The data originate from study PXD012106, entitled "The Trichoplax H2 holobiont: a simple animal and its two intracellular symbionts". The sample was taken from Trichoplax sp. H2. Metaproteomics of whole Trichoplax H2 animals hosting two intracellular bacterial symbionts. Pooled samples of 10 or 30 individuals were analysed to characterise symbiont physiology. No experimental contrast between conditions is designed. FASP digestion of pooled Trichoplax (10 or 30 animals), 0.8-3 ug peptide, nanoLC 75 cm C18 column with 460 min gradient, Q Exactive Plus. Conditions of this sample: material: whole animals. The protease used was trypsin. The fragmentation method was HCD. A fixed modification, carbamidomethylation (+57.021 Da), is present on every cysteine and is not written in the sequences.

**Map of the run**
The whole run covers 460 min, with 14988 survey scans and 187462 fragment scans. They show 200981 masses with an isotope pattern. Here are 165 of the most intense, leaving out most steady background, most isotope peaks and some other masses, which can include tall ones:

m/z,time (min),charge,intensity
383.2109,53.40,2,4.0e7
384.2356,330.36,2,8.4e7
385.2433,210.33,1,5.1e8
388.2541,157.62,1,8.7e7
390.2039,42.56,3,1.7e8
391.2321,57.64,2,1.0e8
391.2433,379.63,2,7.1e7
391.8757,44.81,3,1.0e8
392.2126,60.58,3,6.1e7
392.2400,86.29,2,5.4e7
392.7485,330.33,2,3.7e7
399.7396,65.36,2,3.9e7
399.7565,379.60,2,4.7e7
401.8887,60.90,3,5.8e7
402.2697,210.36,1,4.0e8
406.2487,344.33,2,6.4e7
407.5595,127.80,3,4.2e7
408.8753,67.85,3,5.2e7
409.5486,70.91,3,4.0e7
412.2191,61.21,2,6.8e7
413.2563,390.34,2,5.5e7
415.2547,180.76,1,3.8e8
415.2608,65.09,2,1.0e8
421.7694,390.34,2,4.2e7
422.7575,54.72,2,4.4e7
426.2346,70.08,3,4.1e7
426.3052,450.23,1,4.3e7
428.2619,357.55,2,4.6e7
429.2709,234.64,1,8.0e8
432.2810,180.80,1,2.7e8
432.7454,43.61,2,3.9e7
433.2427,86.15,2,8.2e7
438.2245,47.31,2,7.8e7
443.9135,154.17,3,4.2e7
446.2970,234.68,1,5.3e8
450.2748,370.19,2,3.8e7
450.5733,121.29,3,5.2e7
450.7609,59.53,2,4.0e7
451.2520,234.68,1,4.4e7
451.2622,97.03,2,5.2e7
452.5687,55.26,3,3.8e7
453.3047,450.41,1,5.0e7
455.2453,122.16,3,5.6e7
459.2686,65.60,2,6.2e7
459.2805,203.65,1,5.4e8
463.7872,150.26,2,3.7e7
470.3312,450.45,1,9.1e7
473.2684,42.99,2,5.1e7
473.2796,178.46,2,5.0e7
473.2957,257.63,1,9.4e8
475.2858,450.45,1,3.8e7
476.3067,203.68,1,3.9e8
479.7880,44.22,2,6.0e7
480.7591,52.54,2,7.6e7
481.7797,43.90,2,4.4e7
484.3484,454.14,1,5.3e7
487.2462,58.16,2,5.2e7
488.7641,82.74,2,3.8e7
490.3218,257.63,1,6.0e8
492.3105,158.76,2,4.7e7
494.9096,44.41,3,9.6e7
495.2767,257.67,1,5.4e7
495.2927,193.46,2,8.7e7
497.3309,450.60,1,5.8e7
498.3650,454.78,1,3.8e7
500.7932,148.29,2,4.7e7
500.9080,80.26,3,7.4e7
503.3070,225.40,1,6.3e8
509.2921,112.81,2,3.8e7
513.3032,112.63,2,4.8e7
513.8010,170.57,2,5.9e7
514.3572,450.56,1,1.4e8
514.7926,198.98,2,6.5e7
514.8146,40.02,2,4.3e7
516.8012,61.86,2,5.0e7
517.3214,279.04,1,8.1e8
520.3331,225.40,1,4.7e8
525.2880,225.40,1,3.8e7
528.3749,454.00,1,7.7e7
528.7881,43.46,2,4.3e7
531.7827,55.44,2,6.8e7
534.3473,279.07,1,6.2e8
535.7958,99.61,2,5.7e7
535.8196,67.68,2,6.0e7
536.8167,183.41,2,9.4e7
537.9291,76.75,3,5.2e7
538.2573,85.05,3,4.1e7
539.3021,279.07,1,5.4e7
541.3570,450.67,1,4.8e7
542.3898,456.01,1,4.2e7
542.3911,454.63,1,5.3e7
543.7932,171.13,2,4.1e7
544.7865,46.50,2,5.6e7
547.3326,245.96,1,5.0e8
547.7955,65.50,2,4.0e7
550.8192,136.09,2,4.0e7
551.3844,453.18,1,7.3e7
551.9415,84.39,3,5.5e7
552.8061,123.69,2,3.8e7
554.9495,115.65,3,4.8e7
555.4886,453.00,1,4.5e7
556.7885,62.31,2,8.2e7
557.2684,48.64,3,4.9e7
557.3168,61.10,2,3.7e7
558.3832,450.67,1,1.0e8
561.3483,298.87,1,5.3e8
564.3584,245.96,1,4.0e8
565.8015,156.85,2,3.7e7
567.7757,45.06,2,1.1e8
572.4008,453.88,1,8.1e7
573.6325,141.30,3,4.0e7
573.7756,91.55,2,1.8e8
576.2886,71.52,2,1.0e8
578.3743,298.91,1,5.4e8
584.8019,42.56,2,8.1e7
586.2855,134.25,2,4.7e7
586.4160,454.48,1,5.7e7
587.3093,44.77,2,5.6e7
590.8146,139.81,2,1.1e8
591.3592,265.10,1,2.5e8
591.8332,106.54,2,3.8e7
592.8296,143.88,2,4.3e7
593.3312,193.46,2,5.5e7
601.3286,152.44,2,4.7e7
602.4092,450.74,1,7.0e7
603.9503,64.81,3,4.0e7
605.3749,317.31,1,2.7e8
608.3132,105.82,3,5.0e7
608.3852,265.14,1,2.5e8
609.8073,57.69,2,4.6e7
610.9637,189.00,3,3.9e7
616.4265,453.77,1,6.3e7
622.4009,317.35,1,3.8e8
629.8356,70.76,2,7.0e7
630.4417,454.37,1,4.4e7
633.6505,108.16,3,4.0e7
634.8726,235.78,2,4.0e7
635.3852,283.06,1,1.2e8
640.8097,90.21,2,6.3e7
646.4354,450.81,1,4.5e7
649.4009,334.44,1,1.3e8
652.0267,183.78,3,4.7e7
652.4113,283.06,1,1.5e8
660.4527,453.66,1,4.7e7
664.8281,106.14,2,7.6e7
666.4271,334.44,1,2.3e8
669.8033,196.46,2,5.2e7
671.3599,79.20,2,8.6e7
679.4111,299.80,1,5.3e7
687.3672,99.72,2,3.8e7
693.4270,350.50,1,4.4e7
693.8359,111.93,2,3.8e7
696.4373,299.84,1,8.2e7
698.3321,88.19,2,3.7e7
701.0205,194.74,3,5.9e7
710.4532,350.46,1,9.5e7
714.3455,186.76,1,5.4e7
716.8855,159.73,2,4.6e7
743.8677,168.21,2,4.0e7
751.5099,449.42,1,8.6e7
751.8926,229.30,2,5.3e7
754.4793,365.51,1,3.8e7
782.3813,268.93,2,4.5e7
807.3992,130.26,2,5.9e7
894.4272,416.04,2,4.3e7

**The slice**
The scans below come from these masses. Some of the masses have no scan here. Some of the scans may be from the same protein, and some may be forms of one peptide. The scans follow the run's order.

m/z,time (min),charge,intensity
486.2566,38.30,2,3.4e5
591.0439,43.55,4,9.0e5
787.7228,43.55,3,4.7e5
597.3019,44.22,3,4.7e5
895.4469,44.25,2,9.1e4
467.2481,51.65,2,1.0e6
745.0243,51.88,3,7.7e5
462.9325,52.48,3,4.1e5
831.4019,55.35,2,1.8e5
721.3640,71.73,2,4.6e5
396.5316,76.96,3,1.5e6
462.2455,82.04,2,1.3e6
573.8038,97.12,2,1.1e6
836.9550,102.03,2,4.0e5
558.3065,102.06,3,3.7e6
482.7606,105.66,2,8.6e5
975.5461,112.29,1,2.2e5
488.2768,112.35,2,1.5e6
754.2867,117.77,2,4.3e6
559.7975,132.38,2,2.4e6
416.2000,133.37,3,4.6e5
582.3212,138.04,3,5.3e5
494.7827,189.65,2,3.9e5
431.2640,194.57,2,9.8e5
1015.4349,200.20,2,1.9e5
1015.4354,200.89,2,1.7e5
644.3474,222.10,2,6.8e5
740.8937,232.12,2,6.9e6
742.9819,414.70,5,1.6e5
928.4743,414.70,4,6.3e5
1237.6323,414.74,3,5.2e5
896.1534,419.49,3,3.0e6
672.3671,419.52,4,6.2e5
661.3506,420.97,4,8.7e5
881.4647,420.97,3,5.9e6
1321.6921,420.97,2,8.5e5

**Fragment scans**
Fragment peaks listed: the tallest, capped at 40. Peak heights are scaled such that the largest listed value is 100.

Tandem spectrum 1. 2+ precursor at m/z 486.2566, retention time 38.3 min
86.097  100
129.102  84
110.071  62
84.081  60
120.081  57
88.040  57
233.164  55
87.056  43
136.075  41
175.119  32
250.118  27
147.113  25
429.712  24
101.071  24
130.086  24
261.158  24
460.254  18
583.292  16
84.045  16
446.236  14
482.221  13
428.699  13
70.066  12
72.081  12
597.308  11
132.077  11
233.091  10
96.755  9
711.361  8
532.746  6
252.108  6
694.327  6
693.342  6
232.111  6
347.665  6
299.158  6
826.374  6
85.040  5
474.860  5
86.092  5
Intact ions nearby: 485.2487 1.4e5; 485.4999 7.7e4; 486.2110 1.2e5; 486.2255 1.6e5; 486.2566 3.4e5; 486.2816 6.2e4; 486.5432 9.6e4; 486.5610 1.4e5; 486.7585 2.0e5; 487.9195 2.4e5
Proposed peptide: LFQHNANK
Estimated confidence: firm, 99%
Source protein: PID domain-containing protein (TRIADDRAFT_58883, B3S3X8, Trichoplax adhaerens)
Peak assignments: imm(Q-NH3) 84.05, imm(K-NH3) 84.08, imm(L/I) 86.10, imm(N) 87.06, imm(Q) 101.07, imm(H) 110.07, imm(F) 120.08, y(1)-H2O 129.10, y(1)-NH3 130.09, y(1) 147.11, a(2) 233.16, int(HN) 252.11, b(2) 261.16, b(6)-NH3²⁺ 347.67, y(7)²⁺ 429.71, y(4) 446.24, y(5) 583.29, b(6)-H2O 693.34, b(6)-NH3 694.33, b(6) 711.36

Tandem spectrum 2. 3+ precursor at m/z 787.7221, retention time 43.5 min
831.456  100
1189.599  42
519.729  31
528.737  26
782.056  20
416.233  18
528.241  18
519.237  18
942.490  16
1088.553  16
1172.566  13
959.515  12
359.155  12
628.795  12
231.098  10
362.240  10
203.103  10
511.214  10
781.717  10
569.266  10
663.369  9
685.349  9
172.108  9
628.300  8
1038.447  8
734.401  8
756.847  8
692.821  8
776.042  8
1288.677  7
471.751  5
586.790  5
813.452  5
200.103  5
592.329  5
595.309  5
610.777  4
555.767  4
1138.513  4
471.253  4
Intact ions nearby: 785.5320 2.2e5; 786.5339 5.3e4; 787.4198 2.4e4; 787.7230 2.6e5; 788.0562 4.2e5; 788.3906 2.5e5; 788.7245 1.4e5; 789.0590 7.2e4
Proposed peptide: QAEDKTNANTVTEQPAATESKK
Estimated confidence: good, 90%
Source protein: PID domain-containing protein (TRIADDRAFT_58883, B3S3X8, Trichoplax adhaerens)
Peak assignments: a(2) 172.11, b(2) 200.10, int(TE-CO) 203.10, int(TE) 231.10, int(TEQ) 359.16, y(3) 362.24, y(8)²⁺ 416.23, y(9)-H2O²⁺ 471.25, y(9)-NH3²⁺ 471.75, b(10)-H2O²⁺ 528.24, b(10)-NH3²⁺ 528.74, b(11)²⁺ 586.79, y(5) 592.33, y(11)²⁺ 595.31, b(12)-H2O²⁺ 628.30, b(12)-NH3²⁺ 628.80, y(6) 663.37, b(13)-H2O²⁺ 692.82, y(7) 734.40, b(14)-H2O²⁺ 756.85, precursor-H2O³⁺ 781.72, precursor-NH3³⁺ 782.06, y(8)-H2O 813.45, y(8) 831.46, y(9)-NH3 942.49, y(9) 959.52, y(10) 1088.55, b(11) 1172.57, y(11) 1189.60, y(12) 1288.68

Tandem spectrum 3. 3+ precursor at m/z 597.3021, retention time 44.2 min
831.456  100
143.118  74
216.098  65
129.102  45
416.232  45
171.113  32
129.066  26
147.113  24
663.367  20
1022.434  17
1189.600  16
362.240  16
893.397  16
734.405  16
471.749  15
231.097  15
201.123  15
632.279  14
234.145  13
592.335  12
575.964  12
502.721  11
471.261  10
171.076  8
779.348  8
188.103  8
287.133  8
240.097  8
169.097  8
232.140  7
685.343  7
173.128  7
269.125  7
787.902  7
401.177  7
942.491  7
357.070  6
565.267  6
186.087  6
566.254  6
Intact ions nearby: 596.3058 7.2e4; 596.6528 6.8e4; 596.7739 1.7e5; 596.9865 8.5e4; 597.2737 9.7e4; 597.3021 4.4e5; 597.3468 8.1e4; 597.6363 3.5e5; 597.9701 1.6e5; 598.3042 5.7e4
Relative to scan 2, the neutral mass is about 571.26 Da lighter. The peaks in common include scan 2's y(3), y(5), y(6), y(7), y(8), y(8)²⁺ and y(11).
Proposed peptide: TNANTVTEQPAATESKK
Estimated confidence: firm, 99%
Source protein: PID domain-containing protein (TRIADDRAFT_58883, B3S3X8, Trichoplax adhaerens)
Peak assignments: y(1)-H2O 129.10, y(1) 147.11, int(PA) 169.10, int(TV-CO) 173.13, int(NA) 186.09, a(2) 188.10, int(TV) 201.12, b(2) 216.10, int(TE) 231.10, b(3)-H2O 269.13, b(3) 287.13, y(3) 362.24, b(4) 401.18, y(8)²⁺ 416.23, y(9)-NH3²⁺ 471.75, y(5) 592.34, y(6) 663.37, y(7) 734.41, y(15)²⁺ 787.90, y(8) 831.46, y(9)-NH3 942.49, y(11) 1189.60
Likely interfering peptide: AVENFCTHSK, 2+, precursor 596.77. Ions: b(2) 171.11, y(2) 234.15, y(5) 632.28, y(6) 779.35, y(7) 893.40, y(8) 1022.43

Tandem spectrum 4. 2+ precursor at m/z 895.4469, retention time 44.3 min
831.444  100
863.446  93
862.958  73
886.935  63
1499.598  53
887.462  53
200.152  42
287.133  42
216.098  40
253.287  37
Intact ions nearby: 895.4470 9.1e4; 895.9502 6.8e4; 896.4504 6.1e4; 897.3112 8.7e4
Same neutral mass as scan 3, in a different charge state and at about the same time. The peaks in common include that scan's b(2), b(3) and y(8).
Proposed peptide: TNANTVTEQPAATESKK
Estimated confidence: tentative, 60%
Source protein: PID domain-containing protein (TRIADDRAFT_58883, B3S3X8, Trichoplax adhaerens), if the peptide is right
Peak assignments: b(2) 216.10, b(3) 287.13, y(8) 831.44, precursor-NH3²⁺ 886.94

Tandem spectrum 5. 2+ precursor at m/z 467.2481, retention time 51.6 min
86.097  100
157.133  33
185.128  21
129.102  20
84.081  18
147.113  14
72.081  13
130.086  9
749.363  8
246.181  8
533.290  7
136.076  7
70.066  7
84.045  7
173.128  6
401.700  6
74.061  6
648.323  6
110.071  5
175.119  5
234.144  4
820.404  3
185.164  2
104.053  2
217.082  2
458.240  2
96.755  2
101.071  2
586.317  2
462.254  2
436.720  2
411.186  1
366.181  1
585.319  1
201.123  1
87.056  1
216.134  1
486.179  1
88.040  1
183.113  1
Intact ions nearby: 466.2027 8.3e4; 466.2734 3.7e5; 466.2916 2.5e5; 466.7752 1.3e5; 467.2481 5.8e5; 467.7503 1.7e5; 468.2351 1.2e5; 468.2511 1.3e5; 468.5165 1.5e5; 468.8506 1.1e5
Proposed peptide: LATDASEVK
Estimated confidence: firm, 99%
Source protein: Uncharacterized protein (TRIADDRAFT_54423, B3RRZ8, Trichoplax adhaerens)
Peak assignments: imm(V) 72.08, imm(T) 74.06, imm(E-H2O) 84.05, imm(K-NH3) 84.08, imm(L/I) 86.10, imm(D) 88.04, y(1)-H2O 129.10, y(1)-NH3 130.09, y(1) 147.11, a(2) 157.13, b(2) 185.13, int(TD) 217.08, y(2) 246.18, y(7)-H2O²⁺ 366.18, y(8)-H2O²⁺ 401.70, precursor-H2O²⁺ 458.24, y(4) 462.25, y(5) 533.29, y(6) 648.32, y(7) 749.36, y(8) 820.40

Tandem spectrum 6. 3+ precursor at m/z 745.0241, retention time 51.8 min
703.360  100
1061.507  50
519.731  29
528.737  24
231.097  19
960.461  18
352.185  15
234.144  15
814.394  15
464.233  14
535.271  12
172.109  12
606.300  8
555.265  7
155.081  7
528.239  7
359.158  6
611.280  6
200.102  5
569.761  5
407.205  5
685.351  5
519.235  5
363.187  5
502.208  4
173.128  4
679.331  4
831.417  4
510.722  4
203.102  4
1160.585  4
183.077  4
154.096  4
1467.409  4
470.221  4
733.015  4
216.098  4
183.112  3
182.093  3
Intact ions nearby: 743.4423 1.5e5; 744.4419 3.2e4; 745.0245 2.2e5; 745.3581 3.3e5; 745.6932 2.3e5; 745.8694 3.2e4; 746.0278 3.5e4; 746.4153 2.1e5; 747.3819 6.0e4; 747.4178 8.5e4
Against scan 2, the neutral mass is about 128.09 Da lighter. Shared peaks include scan 2's b(2). Shifted by that mass, divided by the ion's charge: that scan's y(3) to 234.14 (y(2) here), y(5) to 464.23 (y(4) here), y(6) to 535.27 (y(5) here), y(8) to 703.36 (y(7) here), y(8)²⁺ to 352.19 (y(7)²⁺ here).
Proposed peptide: QAEDKTNANTVTEQPAATESK
Estimated confidence: firm, 99%
Source protein: PID domain-containing protein (TRIADDRAFT_58883, B3S3X8, Trichoplax adhaerens)
Peak assignments: a(2) 172.11, b(2)-H2O 182.09, b(2)-NH3 183.08, b(2) 200.10, int(TE-CO) 203.10, int(TN) 216.10, int(TE) 231.10, y(2) 234.14, y(7)²⁺ 352.19, int(TEQ) 359.16, y(3) 363.19, y(8)-H2O²⁺ 407.21, y(4) 464.23, int(PAATE) 470.22, b(10)-H2O²⁺ 528.24, b(10)-NH3²⁺ 528.74, y(5) 535.27, y(13)-H2O²⁺ 679.33, y(7)-H2O 685.35, y(7) 703.36, y(8) 831.42, y(9) 960.46, y(10) 1061.51, y(11) 1160.59

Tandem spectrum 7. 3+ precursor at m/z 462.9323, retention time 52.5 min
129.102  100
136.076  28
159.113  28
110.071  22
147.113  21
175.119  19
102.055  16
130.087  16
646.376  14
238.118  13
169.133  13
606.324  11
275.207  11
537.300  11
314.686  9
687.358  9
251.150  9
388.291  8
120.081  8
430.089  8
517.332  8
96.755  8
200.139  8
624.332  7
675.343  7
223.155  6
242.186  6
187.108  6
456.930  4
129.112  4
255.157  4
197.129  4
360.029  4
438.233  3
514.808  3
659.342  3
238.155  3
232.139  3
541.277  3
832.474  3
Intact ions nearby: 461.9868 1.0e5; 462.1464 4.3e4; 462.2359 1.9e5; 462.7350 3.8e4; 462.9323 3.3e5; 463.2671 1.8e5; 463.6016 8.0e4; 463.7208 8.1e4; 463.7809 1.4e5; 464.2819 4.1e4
Proposed peptide: ETKPVSVEEIKK
Estimated confidence: firm, 99%
Source protein: PID domain-containing protein (TRIADDRAFT_58883, B3S3X8, Trichoplax adhaerens)
Peak assignments: a(1) 102.06, y(1)-H2O 129.10, y(1)-NH3 130.09, y(1) 147.11, y(2) 275.21, y(5)-H2O²⁺ 314.69, y(3) 388.29, b(4)-H2O 438.23, precursor-H2O³⁺ 456.93, y(4) 517.33, b(5)-H2O 537.30, b(6)-H2O 624.33, y(5) 646.38, y(7) 832.47

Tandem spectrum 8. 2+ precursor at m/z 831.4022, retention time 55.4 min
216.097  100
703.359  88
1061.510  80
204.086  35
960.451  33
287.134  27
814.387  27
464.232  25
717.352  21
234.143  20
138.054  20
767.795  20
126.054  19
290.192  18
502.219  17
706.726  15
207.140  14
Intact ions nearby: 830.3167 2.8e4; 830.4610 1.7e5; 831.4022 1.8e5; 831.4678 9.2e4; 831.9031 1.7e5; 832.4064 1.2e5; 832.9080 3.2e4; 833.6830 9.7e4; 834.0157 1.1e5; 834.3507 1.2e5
Relative to scan 3, the neutral mass is about 128.09 Da lighter. Recurring here: scan 3's b(2) and b(3). Moved by the same mass: that scan's y(3) to 234.14 (y(2) here), y(5) to 464.23 (y(4) here), y(8) to 703.36 (y(7) here), y(11) to 1061.51 (y(10) here).
Proposed peptide: TNANTVTEQPAATESK
Estimated confidence: firm, 99%
Source protein: PID domain-containing protein (TRIADDRAFT_58883, B3S3X8, Trichoplax adhaerens)
Peak assignments: b(2) 216.10, y(2) 234.14, b(3) 287.13, y(4) 464.23, b(5) 502.22, y(7) 703.36, y(8)-NH3 814.39, y(9) 960.45, y(10) 1061.51

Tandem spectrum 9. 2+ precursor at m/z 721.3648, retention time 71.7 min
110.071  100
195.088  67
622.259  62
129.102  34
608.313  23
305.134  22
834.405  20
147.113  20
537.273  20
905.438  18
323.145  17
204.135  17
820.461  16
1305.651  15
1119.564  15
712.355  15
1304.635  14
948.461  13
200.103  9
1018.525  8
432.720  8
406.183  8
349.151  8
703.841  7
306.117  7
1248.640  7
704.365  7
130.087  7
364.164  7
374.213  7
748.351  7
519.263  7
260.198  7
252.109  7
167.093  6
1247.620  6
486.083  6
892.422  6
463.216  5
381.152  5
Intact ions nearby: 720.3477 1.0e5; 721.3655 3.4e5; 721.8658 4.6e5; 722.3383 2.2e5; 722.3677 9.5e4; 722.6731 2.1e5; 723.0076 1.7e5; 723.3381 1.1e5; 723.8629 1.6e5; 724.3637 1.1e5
Proposed peptide: HGQTLALVGGSGCGK
Estimated confidence: firm, 99%
Source protein: Uncharacterized protein (TRIADDRAFT_54423, B3RRZ8, Trichoplax adhaerens)
Peak assignments: imm(H) 110.07, y(1)-H2O 129.10, y(1)-NH3 130.09, y(1) 147.11, a(2) 167.09, b(2) 195.09, y(2) 204.14, b(3)-H2O 305.13, b(3)-NH3 306.12, b(3) 323.15, y(3) 364.16, b(4)-H2O 406.18, b(5)-H2O 519.26, b(5) 537.27, b(6) 608.31, y(7) 622.26, b(7)-NH3 704.37, precursor-H2O²⁺ 712.36, b(8) 820.46, y(9) 834.41, y(10) 905.44, y(11) 1018.53, y(12) 1119.56, y(13) 1247.62, y(14) 1304.64

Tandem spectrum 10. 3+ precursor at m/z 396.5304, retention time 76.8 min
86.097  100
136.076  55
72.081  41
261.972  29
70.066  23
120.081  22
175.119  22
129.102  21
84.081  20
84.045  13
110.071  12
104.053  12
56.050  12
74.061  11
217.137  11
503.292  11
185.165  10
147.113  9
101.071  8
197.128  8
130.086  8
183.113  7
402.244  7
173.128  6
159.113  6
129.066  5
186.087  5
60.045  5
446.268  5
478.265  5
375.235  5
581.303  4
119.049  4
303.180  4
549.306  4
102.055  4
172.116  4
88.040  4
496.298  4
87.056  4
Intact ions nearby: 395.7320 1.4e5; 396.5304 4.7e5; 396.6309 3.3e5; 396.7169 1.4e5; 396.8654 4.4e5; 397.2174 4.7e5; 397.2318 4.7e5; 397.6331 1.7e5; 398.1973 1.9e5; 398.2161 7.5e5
Proposed peptide: YDGQLDHALR
Estimated confidence: tentative, 45%
Source protein: Uncharacterized protein (TRIADDRAFT_54423, B3RRZ8, Trichoplax adhaerens), if the peptide is right
Peak assignments: imm(Q-NH3) 84.05, imm(L/I) 86.10, imm(D) 88.04, imm(Q) 101.07, imm(H) 110.07, imm(Y) 136.08, y(1) 175.12, y(4) 496.30

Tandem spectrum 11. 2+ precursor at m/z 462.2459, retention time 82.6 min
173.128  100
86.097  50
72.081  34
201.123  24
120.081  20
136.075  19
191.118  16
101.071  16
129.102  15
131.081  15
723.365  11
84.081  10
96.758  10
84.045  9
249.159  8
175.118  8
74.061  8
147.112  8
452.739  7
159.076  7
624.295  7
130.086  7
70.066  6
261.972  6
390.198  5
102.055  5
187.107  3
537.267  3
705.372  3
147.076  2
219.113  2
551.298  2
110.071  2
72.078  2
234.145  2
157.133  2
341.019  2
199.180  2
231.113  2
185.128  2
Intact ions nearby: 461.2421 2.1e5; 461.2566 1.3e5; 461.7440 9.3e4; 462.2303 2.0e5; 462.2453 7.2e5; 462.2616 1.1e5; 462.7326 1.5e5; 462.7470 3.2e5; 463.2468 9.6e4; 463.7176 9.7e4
Proposed peptide: TVVSFGGEK
Estimated confidence: firm, 99%
Source protein: Uncharacterized protein (TRIADDRAFT_54423, B3RRZ8, Trichoplax adhaerens)
Peak assignments: imm(V) 72.08, a(1) 74.06, imm(E-H2O) 84.05, imm(K-NH3) 84.08, imm(E) 102.06, imm(F) 120.08, y(1)-H2O 129.10, y(1)-NH3 130.09, y(1) 147.11, a(2) 173.13, int(VS) 187.11, b(2) 201.12, y(4) 390.20, y(5) 537.27, y(6) 624.30, y(7) 723.37

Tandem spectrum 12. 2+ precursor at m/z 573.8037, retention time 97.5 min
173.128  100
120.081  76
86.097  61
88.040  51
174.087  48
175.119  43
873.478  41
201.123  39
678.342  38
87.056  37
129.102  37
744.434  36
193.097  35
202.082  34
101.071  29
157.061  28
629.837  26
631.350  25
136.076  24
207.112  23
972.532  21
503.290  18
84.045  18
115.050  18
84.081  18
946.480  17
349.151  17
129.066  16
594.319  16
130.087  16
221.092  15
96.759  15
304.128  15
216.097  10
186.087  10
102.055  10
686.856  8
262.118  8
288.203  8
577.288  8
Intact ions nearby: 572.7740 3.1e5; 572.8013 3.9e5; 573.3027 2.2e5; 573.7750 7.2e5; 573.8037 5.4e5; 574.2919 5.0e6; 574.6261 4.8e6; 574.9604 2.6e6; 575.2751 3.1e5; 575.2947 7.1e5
Proposed peptide: TVESLNLENK
Estimated confidence: tentative, 60%
Source protein: Uncharacterized protein (TRIADDRAFT_54423, B3RRZ8, Trichoplax adhaerens), if the peptide is right
Peak assignments: imm(E-H2O) 84.05, imm(K-NH3) 84.08, imm(L/I) 86.10, imm(N) 87.06, imm(E) 102.06, y(1)-H2O 129.10, y(1)-NH3 130.09, a(2) 173.13, b(2) 201.12, y(4) 503.29, y(8) 946.48

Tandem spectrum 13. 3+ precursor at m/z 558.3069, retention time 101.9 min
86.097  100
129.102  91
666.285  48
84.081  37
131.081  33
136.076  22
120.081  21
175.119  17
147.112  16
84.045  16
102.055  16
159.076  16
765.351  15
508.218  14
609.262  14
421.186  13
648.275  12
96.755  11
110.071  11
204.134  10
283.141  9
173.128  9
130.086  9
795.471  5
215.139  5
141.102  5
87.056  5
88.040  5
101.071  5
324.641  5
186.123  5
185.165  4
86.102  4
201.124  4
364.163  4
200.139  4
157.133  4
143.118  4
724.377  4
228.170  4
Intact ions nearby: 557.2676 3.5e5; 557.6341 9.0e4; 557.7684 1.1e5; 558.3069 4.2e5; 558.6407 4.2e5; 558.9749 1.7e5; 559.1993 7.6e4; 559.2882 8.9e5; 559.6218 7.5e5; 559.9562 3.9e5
Proposed peptide: VKPGQTIALVGTSGCGK
Estimated confidence: firm, 99%
Source protein: Uncharacterized protein (TRIADDRAFT_54423, B3RRZ8, Trichoplax adhaerens)
Peak assignments: imm(Q-NH3) 84.05, imm(K-NH3) 84.08, imm(L/I) 86.10, imm(Q) 101.07, y(1)-H2O 129.10, y(1)-NH3 130.09, int(GT-CO) 131.08, y(1) 147.11, int(GT) 159.08, y(2)-H2O 186.12, y(2) 204.13, int(TI) 215.14, b(2) 228.17, int(PGQ) 283.14, y(7)-H2O²⁺ 324.64, y(3) 364.16, y(4) 421.19, y(5) 508.22, y(6) 609.26, y(7)-H2O 648.28, y(7) 666.29, y(8) 765.35, b(8) 795.47

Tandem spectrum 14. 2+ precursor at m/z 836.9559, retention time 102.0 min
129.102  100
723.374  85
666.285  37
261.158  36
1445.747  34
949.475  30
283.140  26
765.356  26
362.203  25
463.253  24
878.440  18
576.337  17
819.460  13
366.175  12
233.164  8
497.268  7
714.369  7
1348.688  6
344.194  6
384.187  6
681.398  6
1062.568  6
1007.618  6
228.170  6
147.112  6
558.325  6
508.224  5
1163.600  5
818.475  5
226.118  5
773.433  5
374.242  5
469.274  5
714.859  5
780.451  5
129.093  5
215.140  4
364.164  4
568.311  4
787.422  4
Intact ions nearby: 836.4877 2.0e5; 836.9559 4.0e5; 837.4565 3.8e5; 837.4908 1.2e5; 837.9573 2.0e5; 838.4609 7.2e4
The same neutral mass as scan 13, in a different charge state and at about the same time. Recurring here: that scan's b(2), y(1), y(3), y(5), y(7) and y(8).
Proposed peptide: VKPGQTIALVGTSGCGK
Estimated confidence: firm, 99%
Source protein: Uncharacterized protein (TRIADDRAFT_54423, B3RRZ8, Trichoplax adhaerens)
Peak assignments: y(1)-H2O 129.10, y(1) 147.11, int(TI) 215.14, b(2) 228.17, int(PGQ) 283.14, y(3) 364.16, int(PGQT) 384.19, int(PGQTI) 497.27, y(5) 508.22, int(PGQTIA) 568.31, y(7) 666.29, y(15)-H2O²⁺ 714.37, y(15)-NH3²⁺ 714.86, y(15)²⁺ 723.37, y(8) 765.36, y(16)²⁺ 787.42, y(9) 878.44, y(10) 949.48, b(10) 1007.62, y(11) 1062.57, y(12) 1163.60, y(14) 1348.69, y(15) 1445.75

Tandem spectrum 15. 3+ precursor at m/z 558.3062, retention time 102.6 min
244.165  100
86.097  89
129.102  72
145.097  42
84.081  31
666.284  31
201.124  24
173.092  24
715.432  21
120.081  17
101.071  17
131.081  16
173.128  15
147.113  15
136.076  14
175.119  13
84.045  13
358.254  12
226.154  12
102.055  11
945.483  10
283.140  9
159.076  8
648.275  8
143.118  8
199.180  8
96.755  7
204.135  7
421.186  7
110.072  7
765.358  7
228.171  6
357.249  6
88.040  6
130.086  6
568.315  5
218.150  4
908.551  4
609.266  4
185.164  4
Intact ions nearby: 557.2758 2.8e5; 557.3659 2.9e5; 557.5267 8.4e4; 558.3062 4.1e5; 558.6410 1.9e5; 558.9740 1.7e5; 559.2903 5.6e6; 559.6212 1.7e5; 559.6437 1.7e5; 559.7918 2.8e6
Same neutral mass as scan 14, at another charge. The peaks in common include that scan's b(2), y(1), y(7) and y(8).
Proposed peptide: VKPGQTIALVGTSGCGK
Estimated confidence: good, 90%
Source protein: Uncharacterized protein (TRIADDRAFT_54423, B3RRZ8, Trichoplax adhaerens)
Peak assignments: imm(Q-NH3) 84.05, imm(K-NH3) 84.08, imm(L/I) 86.10, imm(Q) 101.07, y(1)-H2O 129.10, y(1)-NH3 130.09, y(1) 147.11, y(2) 204.14, b(2) 228.17, int(PGQ) 283.14, y(4) 421.19, y(6) 609.27, y(7)-H2O 648.28, y(7) 666.28, y(8) 765.36, b(9) 908.55

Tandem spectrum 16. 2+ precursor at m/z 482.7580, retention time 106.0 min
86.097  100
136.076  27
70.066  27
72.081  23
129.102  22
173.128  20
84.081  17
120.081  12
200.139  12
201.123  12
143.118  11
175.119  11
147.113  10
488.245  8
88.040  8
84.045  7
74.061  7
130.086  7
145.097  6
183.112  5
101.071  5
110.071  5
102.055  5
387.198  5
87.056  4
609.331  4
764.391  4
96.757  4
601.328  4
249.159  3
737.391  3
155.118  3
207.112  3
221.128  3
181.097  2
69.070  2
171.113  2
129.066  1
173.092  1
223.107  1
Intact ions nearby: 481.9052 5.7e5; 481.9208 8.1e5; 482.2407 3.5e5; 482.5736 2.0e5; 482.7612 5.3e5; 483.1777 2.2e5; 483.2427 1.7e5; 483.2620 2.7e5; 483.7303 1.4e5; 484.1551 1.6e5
Proposed peptide: ISYLTPDR
Estimated confidence: firm, 99%
Source protein: PID domain-containing protein (TRIADDRAFT_58883, B3S3X8, Trichoplax adhaerens)
Peak assignments: imm(P) 70.07, imm(T) 74.06, imm(L/I) 86.10, imm(D) 88.04, imm(Y) 136.08, a(2) 173.13, y(1) 175.12, b(2)-H2O 183.11, b(2) 201.12, y(3) 387.20, y(4) 488.25, y(5) 601.33, y(6) 764.39

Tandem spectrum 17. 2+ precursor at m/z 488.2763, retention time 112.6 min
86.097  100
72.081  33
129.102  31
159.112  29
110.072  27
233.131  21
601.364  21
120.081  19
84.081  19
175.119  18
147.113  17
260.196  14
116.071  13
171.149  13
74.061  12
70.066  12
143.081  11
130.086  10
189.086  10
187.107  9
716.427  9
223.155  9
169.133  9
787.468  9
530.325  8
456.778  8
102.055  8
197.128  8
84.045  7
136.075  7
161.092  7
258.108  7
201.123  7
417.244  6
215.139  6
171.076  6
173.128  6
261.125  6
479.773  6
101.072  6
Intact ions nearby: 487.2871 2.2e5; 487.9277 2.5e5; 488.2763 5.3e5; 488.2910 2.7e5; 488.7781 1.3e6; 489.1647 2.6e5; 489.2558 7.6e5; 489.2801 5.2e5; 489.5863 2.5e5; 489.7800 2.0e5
Proposed peptide: STSVALLER
Estimated confidence: firm, 99%
Source protein: Uncharacterized protein (TRIADDRAFT_54423, B3RRZ8, Trichoplax adhaerens)
Peak assignments: imm(V) 72.08, imm(T) 74.06, imm(E-H2O) 84.05, imm(L/I) 86.10, imm(E) 102.06, a(2) 161.09, b(2)-H2O 171.08, y(1) 175.12, b(2) 189.09, b(3)-H2O 258.11, y(3) 417.24, y(4) 530.33, y(5) 601.36, y(7) 787.47

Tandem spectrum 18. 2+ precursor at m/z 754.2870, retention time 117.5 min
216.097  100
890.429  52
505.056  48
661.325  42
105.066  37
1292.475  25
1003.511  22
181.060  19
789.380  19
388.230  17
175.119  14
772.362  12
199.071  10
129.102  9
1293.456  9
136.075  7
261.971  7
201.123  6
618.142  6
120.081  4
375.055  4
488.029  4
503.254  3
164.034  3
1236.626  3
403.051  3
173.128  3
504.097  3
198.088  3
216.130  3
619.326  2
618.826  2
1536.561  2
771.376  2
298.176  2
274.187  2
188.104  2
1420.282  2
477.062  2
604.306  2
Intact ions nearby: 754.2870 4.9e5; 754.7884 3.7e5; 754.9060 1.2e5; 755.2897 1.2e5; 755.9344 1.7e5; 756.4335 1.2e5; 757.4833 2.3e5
Proposed peptide: no peptide assigned

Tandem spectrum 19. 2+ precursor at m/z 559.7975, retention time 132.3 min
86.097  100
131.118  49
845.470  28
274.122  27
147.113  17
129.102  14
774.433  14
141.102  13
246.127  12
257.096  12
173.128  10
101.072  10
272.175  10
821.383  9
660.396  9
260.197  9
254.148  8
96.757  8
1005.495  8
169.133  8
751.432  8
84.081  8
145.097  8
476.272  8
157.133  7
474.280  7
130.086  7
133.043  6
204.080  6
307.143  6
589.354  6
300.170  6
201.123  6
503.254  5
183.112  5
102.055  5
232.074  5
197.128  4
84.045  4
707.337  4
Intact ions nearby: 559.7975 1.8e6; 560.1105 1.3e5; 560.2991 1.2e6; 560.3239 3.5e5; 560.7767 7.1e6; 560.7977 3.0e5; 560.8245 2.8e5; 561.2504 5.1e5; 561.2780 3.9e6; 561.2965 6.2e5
Proposed peptide: LCANALSEIK
Estimated confidence: firm, 99%
Source protein: PID domain-containing protein (TRIADDRAFT_58883, B3S3X8, Trichoplax adhaerens)
Peak assignments: imm(E-H2O) 84.05, imm(K-NH3) 84.08, imm(L/I) 86.10, imm(E) 102.06, y(1)-H2O 129.10, y(1)-NH3 130.09, imm(C(cam)) 133.04, y(1) 147.11, int(LS-CO) 173.13, int(LS-H2O) 183.11, int(LS) 201.12, int(CA-CO) 204.08, int(CA) 232.07, a(2) 246.13, y(2) 260.20, b(2) 274.12, y(4) 476.27, y(9)²⁺ 503.25, y(5) 589.35, y(6) 660.40, y(7) 774.43, y(8) 845.47, y(9) 1005.50

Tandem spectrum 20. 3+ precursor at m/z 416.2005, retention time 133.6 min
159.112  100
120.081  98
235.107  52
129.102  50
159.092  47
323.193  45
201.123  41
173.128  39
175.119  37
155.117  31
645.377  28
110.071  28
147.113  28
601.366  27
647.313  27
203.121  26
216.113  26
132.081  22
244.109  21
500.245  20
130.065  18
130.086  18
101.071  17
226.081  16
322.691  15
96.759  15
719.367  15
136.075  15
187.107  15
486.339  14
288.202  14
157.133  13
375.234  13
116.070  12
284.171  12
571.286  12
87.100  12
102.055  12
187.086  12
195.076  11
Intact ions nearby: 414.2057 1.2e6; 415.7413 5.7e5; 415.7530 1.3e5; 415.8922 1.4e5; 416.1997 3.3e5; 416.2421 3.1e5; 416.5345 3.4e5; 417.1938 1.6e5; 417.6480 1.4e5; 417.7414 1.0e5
Proposed peptide: QDIGWFDTHK
Estimated confidence: good, 90%
Source protein: Uncharacterized protein (TRIADDRAFT_54423, B3RRZ8, Trichoplax adhaerens)
Peak assignments: a(1) 101.07, imm(H) 110.07, imm(F) 120.08, y(1)-H2O 129.10, y(1)-NH3 130.09, y(1) 147.11, imm(W) 159.09, b(2)-H2O 226.08, y(2) 284.17, y(4) 500.25, y(5) 647.31

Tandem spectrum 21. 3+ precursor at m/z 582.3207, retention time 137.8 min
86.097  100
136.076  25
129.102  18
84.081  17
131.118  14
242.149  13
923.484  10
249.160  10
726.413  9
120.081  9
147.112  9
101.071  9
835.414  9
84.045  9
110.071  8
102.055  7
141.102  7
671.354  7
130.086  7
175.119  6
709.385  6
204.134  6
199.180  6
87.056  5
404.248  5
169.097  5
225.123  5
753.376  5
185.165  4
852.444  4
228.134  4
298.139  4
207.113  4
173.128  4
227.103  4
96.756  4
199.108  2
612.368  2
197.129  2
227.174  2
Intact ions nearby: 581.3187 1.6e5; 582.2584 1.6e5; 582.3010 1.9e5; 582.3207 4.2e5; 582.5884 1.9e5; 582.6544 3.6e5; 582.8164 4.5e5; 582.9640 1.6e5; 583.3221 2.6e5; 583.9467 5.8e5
Proposed peptide: KQEILNLAGSTSNEIK
Estimated confidence: good, 90%
Source protein: PID domain-containing protein (TRIADDRAFT_58883, B3S3X8, Trichoplax adhaerens)
Peak assignments: imm(E-H2O) 84.05, imm(K-NH3) 84.08, imm(L/I) 86.10, imm(N) 87.06, imm(Q) 101.07, imm(E) 102.06, b(2)-H2O²⁺ 120.08, y(1)-H2O 129.10, y(1)-NH3 130.09, y(1) 147.11, int(LAG) 242.15, b(5) 612.37, b(6)-NH3 709.39, b(6) 726.41, y(8) 835.41

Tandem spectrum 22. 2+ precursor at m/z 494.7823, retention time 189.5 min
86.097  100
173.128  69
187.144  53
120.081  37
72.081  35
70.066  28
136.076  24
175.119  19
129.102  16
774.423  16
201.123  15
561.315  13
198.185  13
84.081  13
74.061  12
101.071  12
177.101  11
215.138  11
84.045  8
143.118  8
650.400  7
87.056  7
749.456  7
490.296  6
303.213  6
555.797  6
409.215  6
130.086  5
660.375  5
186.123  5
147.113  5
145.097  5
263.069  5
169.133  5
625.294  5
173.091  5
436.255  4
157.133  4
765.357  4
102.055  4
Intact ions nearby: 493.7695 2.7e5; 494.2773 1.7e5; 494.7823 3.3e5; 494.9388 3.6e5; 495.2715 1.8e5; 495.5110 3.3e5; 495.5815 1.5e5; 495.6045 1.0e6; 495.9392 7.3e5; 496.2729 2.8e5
Proposed peptide: TLNVSWLR
Estimated confidence: fair, 70%
Source protein: Uncharacterized protein (TRIADDRAFT_54423, B3RRZ8, Trichoplax adhaerens), if the peptide is right
Peak assignments: imm(V) 72.08, a(1) 74.06, imm(L/I) 86.10, imm(N) 87.06, y(1) 175.12, a(2) 187.14, b(2) 215.14, y(4) 561.32, y(5) 660.38, y(6) 774.42

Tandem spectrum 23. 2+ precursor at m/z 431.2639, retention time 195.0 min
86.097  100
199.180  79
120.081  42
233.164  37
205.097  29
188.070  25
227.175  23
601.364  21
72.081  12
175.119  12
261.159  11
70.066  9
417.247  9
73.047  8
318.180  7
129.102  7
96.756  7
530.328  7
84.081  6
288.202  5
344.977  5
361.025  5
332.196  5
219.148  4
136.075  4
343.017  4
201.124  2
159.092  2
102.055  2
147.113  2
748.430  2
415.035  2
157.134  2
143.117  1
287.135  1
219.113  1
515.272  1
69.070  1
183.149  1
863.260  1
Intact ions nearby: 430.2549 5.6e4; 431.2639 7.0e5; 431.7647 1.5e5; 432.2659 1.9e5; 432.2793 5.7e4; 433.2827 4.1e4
Proposed peptide: LFAILER
Estimated confidence: good, 95%
Source protein: Uncharacterized protein (TRIADDRAFT_54423, B3RRZ8, Trichoplax adhaerens)
Peak assignments: imm(L/I) 86.10, imm(E) 102.06, imm(F) 120.08, y(1) 175.12, int(IL-CO) 199.18, int(FA) 219.11, int(IL) 227.18, a(2) 233.16, b(2) 261.16, y(2)-NH3 287.14, b(3) 332.20, y(3) 417.25, y(4) 530.33, y(5) 601.36, y(6) 748.43

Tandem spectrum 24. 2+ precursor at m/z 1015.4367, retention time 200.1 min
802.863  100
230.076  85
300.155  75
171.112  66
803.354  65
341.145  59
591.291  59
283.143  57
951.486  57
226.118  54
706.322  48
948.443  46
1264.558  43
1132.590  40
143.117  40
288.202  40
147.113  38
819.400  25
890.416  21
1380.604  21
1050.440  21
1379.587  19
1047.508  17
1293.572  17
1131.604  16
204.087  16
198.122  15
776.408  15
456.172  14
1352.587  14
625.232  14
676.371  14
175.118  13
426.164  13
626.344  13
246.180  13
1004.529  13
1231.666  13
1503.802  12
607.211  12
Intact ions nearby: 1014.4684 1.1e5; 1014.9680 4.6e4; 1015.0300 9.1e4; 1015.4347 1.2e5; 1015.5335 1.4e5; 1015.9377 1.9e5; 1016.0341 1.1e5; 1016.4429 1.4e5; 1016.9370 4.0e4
Proposed peptide: FYDPQDGCVEIDGCNIK
Estimated confidence: firm, 99%
Source protein: Uncharacterized protein (TRIADDRAFT_54423, B3RRZ8, Trichoplax adhaerens)
Peak assignments: y(1) 147.11, a(2) 283.14, int(DPQ) 341.15, b(3) 426.16, int(DPQD) 456.17, y(5) 591.29, y(6) 706.32, y(14)²⁺ 802.86, y(7) 819.40, y(8) 948.44, y(9) 1047.51, y(11) 1264.56, y(12) 1379.59

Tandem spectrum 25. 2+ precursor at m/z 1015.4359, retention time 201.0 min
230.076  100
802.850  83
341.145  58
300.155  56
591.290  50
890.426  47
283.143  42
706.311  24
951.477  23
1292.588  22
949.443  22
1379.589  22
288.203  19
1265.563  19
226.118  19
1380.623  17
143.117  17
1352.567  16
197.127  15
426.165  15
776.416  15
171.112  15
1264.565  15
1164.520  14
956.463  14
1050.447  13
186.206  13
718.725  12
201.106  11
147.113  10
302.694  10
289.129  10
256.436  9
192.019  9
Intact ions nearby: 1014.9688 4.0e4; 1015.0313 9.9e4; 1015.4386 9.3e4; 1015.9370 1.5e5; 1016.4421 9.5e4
Same precursor as scan 24. Recurring here: that scan's b(3), y(1), y(5), y(6), y(11), y(12) and y(14)²⁺.
Proposed peptide: FYDPQDGCVEIDGCNIK
Estimated confidence: good, 90%
Source protein: Uncharacterized protein (TRIADDRAFT_54423, B3RRZ8, Trichoplax adhaerens)
Peak assignments: y(1) 147.11, a(2) 283.14, int(DPQ) 341.15, b(3) 426.17, y(5) 591.29, y(6) 706.31, y(14)²⁺ 802.85, y(11) 1264.57, y(11)+i 1265.56, y(12) 1379.59

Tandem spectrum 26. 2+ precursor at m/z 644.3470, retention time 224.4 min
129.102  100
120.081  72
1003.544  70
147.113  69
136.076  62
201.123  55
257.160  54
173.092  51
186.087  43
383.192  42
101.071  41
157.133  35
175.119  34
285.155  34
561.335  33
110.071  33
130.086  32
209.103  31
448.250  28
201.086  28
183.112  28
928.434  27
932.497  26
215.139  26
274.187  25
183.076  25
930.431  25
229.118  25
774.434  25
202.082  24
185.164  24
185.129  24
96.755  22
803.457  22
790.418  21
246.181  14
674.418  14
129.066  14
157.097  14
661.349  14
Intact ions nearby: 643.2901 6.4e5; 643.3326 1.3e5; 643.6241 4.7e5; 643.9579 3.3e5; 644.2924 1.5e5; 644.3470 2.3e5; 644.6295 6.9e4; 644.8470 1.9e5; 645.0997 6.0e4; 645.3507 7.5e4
Proposed peptide: AGGVAEEILSSVR
Estimated confidence: firm, 99%
Source protein: Uncharacterized protein (TRIADDRAFT_54423, B3RRZ8, Trichoplax adhaerens)
Peak assignments: a(2) 101.07, b(2) 129.07, y(1) 175.12, b(3) 186.09, y(2)-NH3 257.16, y(2) 274.19, b(4) 285.16, y(4) 448.25, y(5) 561.34, y(6) 674.42, y(7) 803.46, y(8) 932.50, y(9) 1003.54

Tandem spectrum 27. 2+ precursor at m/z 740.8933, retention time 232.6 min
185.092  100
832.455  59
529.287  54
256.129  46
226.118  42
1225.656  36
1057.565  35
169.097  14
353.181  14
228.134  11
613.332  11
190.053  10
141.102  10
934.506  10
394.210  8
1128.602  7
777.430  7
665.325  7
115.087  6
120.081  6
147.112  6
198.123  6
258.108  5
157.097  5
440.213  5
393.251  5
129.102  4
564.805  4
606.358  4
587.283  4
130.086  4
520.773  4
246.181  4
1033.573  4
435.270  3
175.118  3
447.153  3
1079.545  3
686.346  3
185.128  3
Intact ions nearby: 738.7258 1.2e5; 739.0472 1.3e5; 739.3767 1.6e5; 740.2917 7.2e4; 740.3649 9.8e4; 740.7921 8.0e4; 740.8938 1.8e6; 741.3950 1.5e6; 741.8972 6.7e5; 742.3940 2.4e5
Proposed peptide: no peptide assigned

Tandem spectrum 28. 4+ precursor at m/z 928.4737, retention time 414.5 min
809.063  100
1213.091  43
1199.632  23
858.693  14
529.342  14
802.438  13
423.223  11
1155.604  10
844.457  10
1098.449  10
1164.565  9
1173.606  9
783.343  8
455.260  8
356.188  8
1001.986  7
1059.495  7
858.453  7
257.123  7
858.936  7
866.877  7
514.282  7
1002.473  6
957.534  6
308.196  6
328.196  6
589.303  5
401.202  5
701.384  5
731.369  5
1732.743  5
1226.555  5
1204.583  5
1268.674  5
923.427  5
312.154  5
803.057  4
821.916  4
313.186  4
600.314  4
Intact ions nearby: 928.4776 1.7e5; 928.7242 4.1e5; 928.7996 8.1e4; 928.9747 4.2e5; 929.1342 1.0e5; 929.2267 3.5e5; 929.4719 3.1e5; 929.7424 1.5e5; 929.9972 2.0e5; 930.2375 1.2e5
Proposed peptide: GAGAVVFEIIDTIPPIDASSDEGEKPSNVTGDIQLR
Estimated confidence: good, 90%
Source protein: Uncharacterized protein (TRIADDRAFT_54423, B3RRZ8, Trichoplax adhaerens)
Peak assignments: b(4) 257.12, int(IPP) 308.20, int(KPS) 313.19, a(5) 328.20, b(5) 356.19, int(PPID) 423.22, b(6) 455.26, y(4) 529.34, y(11)²⁺ 600.31, y(6) 701.38, b(8) 731.37, y(7) 802.44, y(23)³⁺ 809.06, y(15)²⁺ 821.92, b(9) 844.46, b(10) 957.53, y(19)²⁺ 1001.99, y(20)²⁺ 1059.50, b(12)-H2O 1155.60, y(22)²⁺ 1164.57, b(12) 1173.61, y(11) 1199.63, y(23)-NH3²⁺ 1204.58, y(23)²⁺ 1213.09, b(13)-H2O 1268.67

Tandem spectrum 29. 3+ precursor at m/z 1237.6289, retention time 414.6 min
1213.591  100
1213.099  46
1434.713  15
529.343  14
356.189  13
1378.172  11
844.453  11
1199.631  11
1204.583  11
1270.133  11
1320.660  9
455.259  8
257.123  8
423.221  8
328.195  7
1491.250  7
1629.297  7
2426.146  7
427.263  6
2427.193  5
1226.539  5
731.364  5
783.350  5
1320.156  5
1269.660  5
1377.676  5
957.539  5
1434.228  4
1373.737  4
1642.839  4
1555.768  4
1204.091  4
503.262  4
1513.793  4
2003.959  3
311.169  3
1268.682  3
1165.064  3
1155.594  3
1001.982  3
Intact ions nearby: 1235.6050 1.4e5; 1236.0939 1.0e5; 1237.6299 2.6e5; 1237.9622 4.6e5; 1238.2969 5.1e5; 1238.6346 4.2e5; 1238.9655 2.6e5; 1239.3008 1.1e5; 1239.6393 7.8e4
Same neutral mass as scan 28, at another charge and at about the same time. The peaks in common include that scan's b(6), b(8), b(9), b(10), y(4), y(11), y(19)²⁺ and y(23)²⁺.
Proposed peptide: GAGAVVFEIIDTIPPIDASSDEGEKPSNVTGDIQLR
Estimated confidence: good, 90%
Source protein: Uncharacterized protein (TRIADDRAFT_54423, B3RRZ8, Trichoplax adhaerens)
Peak assignments: b(4) 257.12, a(5) 328.20, b(5) 356.19, int(PPID) 423.22, a(6) 427.26, b(6) 455.26, y(4) 529.34, b(8) 731.36, b(9) 844.45, b(10) 957.54, y(19)²⁺ 1001.98, b(12)-H2O 1155.59, y(11) 1199.63, y(23)-H2O²⁺ 1204.09, y(23)-NH3²⁺ 1204.58, y(23)²⁺ 1213.10, y(23)²⁺+i 1213.59, b(13)-H2O 1268.68, y(25)²⁺ 1320.16, y(25)²⁺+i 1320.66, y(26)²⁺ 1377.68, y(26)²⁺+i 1378.17, y(27)²⁺ 1434.23, y(14) 1513.79, y(15) 1642.84

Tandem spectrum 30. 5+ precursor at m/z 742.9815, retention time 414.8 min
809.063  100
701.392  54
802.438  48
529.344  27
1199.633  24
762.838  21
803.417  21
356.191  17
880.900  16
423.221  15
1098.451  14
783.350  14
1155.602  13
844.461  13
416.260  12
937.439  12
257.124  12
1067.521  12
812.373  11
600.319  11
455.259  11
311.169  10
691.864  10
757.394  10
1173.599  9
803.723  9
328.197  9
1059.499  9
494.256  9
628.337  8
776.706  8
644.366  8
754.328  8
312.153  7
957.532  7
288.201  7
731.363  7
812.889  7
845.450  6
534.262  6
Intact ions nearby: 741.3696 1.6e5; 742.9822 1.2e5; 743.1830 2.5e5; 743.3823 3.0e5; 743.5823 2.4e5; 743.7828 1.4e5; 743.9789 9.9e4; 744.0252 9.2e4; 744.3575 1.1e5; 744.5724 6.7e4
The same neutral mass as scan 28, at another charge and at about the same time. The peaks in common include scan 28's b(12), y(4), y(6), y(7), y(11), y(11)²⁺, y(20)²⁺ and y(23)³⁺.
Proposed peptide: GAGAVVFEIIDTIPPIDASSDEGEKPSNVTGDIQLR
Estimated confidence: firm, 99%
Source protein: Uncharacterized protein (TRIADDRAFT_54423, B3RRZ8, Trichoplax adhaerens)
Peak assignments: b(4) 257.12, y(2) 288.20, a(5) 328.20, b(5) 356.19, y(3) 416.26, int(PPID) 423.22, b(6) 455.26, int(PPIDA) 494.26, y(4) 529.34, y(11)²⁺ 600.32, y(5) 644.37, y(6) 701.39, b(8) 731.36, y(14)²⁺ 757.39, y(22)³⁺ 776.71, y(7) 802.44, y(23)³⁺ 809.06, b(9) 844.46, b(10) 957.53, y(20)²⁺ 1059.50, b(12)-H2O 1155.60, b(12) 1173.60, y(11) 1199.63

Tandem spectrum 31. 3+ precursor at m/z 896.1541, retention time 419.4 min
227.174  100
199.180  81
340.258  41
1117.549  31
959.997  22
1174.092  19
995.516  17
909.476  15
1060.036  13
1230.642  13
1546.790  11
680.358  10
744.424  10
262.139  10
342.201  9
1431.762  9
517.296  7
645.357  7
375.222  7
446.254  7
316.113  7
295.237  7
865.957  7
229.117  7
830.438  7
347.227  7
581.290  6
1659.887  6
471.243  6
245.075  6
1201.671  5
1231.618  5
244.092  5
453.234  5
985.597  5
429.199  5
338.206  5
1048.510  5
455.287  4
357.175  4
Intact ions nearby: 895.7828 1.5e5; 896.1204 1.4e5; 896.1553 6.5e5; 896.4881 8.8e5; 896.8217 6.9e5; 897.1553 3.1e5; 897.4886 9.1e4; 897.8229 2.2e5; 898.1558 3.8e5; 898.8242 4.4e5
Proposed peptide: ILLLDEATSALDTESEKIVQAALDK
Estimated confidence: firm, 99%
Source protein: Uncharacterized protein (TRIADDRAFT_54423, B3RRZ8, Trichoplax adhaerens)
Peak assignments: a(2) 199.18, b(2) 227.17, int(LD) 229.12, int(DE) 245.08, y(2) 262.14, int(DEA) 316.11, b(3) 340.26, int(LLD) 342.20, y(3) 375.22, int(LDEA) 429.20, y(4) 446.25, int(LLLD) 455.29, int(LLDE) 471.24, y(5) 517.30, y(6) 645.36, y(7) 744.42, y(15)²⁺ 830.44, y(16)²⁺ 865.96, y(17)²⁺ 909.48, y(18)²⁺ 960.00, y(9) 985.60, y(19)²⁺ 995.52, y(20)²⁺ 1060.04, y(21)²⁺ 1117.55, y(22)²⁺ 1174.09, y(11) 1201.67, y(23)²⁺ 1230.64, y(13) 1431.76, y(14) 1546.79

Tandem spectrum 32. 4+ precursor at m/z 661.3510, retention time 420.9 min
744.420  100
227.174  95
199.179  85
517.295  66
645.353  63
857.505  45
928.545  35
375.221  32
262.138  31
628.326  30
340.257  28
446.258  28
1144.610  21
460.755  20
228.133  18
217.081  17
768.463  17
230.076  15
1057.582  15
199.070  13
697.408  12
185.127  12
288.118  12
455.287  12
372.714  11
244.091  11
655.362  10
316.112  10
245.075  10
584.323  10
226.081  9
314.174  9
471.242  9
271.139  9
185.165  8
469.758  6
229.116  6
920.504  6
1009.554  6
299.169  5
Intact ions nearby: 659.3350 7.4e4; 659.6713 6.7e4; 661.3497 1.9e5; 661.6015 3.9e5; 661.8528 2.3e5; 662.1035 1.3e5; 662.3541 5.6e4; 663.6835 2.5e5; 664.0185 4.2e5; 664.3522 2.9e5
Proposed peptide: ILLLDEATSALDNESEAIVQAALDK
Estimated confidence: firm, 99%
Source protein: Uncharacterized protein (TRIADDRAFT_54423, B3RRZ8, Trichoplax adhaerens)
Peak assignments: int(AL) 185.13, int(ES-H2O) 199.07, a(2) 199.18, int(ES) 217.08, int(NE-H2O) 226.08, b(2) 227.17, int(VQ) 228.13, int(LD) 229.12, int(DN) 230.08, int(NE) 244.09, int(DE) 245.08, y(2) 262.14, int(QAA) 271.14, int(SEA) 288.12, int(VQA) 299.17, y(6)-H2O²⁺ 314.17, int(DEA) 316.11, b(3) 340.26, y(7)²⁺ 372.71, y(3) 375.22, y(4) 446.26, int(LLLD) 455.29, int(LLDE) 471.24, y(5) 517.30, y(6)-NH3 628.33, y(6) 645.35, b(6) 697.41, y(7) 744.42, y(8) 857.51, y(9) 928.55, b(10)-H2O 1009.55, y(10) 1057.58, y(11) 1144.61

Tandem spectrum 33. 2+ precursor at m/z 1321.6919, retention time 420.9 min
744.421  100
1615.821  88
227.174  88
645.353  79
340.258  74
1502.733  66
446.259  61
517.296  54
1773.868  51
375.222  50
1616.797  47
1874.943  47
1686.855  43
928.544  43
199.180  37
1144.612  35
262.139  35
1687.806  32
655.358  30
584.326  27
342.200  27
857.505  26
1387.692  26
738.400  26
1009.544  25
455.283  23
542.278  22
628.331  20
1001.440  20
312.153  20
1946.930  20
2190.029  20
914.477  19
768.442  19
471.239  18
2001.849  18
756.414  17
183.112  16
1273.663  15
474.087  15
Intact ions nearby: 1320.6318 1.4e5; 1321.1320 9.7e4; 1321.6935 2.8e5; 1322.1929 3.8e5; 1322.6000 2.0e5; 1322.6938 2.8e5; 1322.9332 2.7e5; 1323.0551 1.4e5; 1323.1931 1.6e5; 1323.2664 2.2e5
Same neutral mass as scan 32, at another charge and at about the same time. Shared peaks include scan 32's y(3), y(4), y(5), y(6), y(7), y(8), y(9) and y(11).
Proposed peptide: ILLLDEATSALDNESEAIVQAALDK
Estimated confidence: firm, 99%
Source protein: Uncharacterized protein (TRIADDRAFT_54423, B3RRZ8, Trichoplax adhaerens)
Peak assignments: a(2) 199.18, b(2) 227.17, y(2) 262.14, b(3) 340.26, int(LLD) 342.20, y(3) 375.22, y(4) 446.26, int(LLLD) 455.28, y(5) 517.30, y(6)-NH3 628.33, y(6) 645.35, y(7) 744.42, b(7) 768.44, y(8) 857.51, y(9) 928.54, b(10)-H2O 1009.54, y(11) 1144.61, y(12) 1273.66, y(13) 1387.69, y(14) 1502.73, y(15) 1615.82, y(16) 1686.86, y(17) 1773.87, y(18) 1874.94, y(21) 2190.03

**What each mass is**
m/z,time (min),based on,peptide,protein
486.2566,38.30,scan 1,LFQHNANK,PID domain-containing protein (B3S3X8)
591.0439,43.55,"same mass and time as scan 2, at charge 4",QAEDKTNANTVTEQPAATESKK,PID domain-containing protein (B3S3X8)
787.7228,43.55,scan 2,QAEDKTNANTVTEQPAATESKK,PID domain-containing protein (B3S3X8)
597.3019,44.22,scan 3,TNANTVTEQPAATESKK,PID domain-containing protein (B3S3X8)
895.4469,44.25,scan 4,TNANTVTEQPAATESKK (uncertain),"PID domain-containing protein (B3S3X8), if the peptide is right"
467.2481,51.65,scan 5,LATDASEVK,Uncharacterized protein (B3RRZ8)
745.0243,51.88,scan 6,QAEDKTNANTVTEQPAATESK,PID domain-containing protein (B3S3X8)
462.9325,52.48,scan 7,ETKPVSVEEIKK,PID domain-containing protein (B3S3X8)
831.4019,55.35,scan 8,TNANTVTEQPAATESK,PID domain-containing protein (B3S3X8)
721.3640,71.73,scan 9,HGQTLALVGGSGCGK,Uncharacterized protein (B3RRZ8)
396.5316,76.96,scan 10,YDGQLDHALR (only a guess),"Uncharacterized protein (B3RRZ8), if the peptide is right"
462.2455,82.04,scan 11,TVVSFGGEK,Uncharacterized protein (B3RRZ8)
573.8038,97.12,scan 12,TVESLNLENK (uncertain),"Uncharacterized protein (B3RRZ8), if the peptide is right"
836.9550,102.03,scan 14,VKPGQTIALVGTSGCGK,Uncharacterized protein (B3RRZ8)
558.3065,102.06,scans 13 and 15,VKPGQTIALVGTSGCGK,Uncharacterized protein (B3RRZ8)
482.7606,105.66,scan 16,ISYLTPDR,PID domain-containing protein (B3S3X8)
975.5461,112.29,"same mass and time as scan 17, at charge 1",STSVALLER,Uncharacterized protein (B3RRZ8)
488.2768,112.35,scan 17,STSVALLER,Uncharacterized protein (B3RRZ8)
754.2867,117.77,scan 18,no label,-
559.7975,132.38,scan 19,LCANALSEIK,PID domain-containing protein (B3S3X8)
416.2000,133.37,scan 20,QDIGWFDTHK,Uncharacterized protein (B3RRZ8)
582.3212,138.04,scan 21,KQEILNLAGSTSNEIK,PID domain-containing protein (B3S3X8)
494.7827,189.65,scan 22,TLNVSWLR (uncertain),"Uncharacterized protein (B3RRZ8), if the peptide is right"
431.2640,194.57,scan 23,LFAILER,Uncharacterized protein (B3RRZ8)
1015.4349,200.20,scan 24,FYDPQDGCVEIDGCNIK,Uncharacterized protein (B3RRZ8)
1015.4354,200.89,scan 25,FYDPQDGCVEIDGCNIK,Uncharacterized protein (B3RRZ8)
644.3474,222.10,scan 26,AGGVAEEILSSVR,Uncharacterized protein (B3RRZ8)
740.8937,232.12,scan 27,no label,-
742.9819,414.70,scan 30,GAGAVVFEIIDTIPPIDASSDEGEKPSNVTGDIQLR,Uncharacterized protein (B3RRZ8)
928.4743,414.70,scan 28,GAGAVVFEIIDTIPPIDASSDEGEKPSNVTGDIQLR,Uncharacterized protein (B3RRZ8)
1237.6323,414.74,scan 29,GAGAVVFEIIDTIPPIDASSDEGEKPSNVTGDIQLR,Uncharacterized protein (B3RRZ8)
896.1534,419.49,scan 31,ILLLDEATSALDTESEKIVQAALDK,Uncharacterized protein (B3RRZ8)
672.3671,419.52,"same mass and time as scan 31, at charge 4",ILLLDEATSALDTESEKIVQAALDK,Uncharacterized protein (B3RRZ8)
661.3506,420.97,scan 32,ILLLDEATSALDNESEAIVQAALDK,Uncharacterized protein (B3RRZ8)
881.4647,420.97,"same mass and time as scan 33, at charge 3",ILLLDEATSALDNESEAIVQAALDK,Uncharacterized protein (B3RRZ8)
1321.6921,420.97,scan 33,ILLLDEATSALDNESEAIVQAALDK,Uncharacterized protein (B3RRZ8)

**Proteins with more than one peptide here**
- Scans 1, 2, 3, 6, 7, 8, 16, 19 and 21: 9 peptides of PID domain-containing protein (TRIADDRAFT_58883, B3S3X8, Trichoplax adhaerens). These scans cover residues 48-57, 102-117 and 223-271 of its 840 residues. Scan 4 may belong here too.
- Scans 5, 9, 11, 13, 14, 15, 17, 20, 23, 24, 25, 26, 28, 29, 30, 31, 32 and 33: 12 peptides of Uncharacterized protein (TRIADDRAFT_54423, B3RRZ8, Trichoplax adhaerens). These scans cover residues 125-134, 217-238, 327-362, 386-400, 410-426, 518-542, 796-804, 986-992, 1038-1063 and 1174-1198 of its 1253 residues. Scans 10, 12 and 22 may belong here too.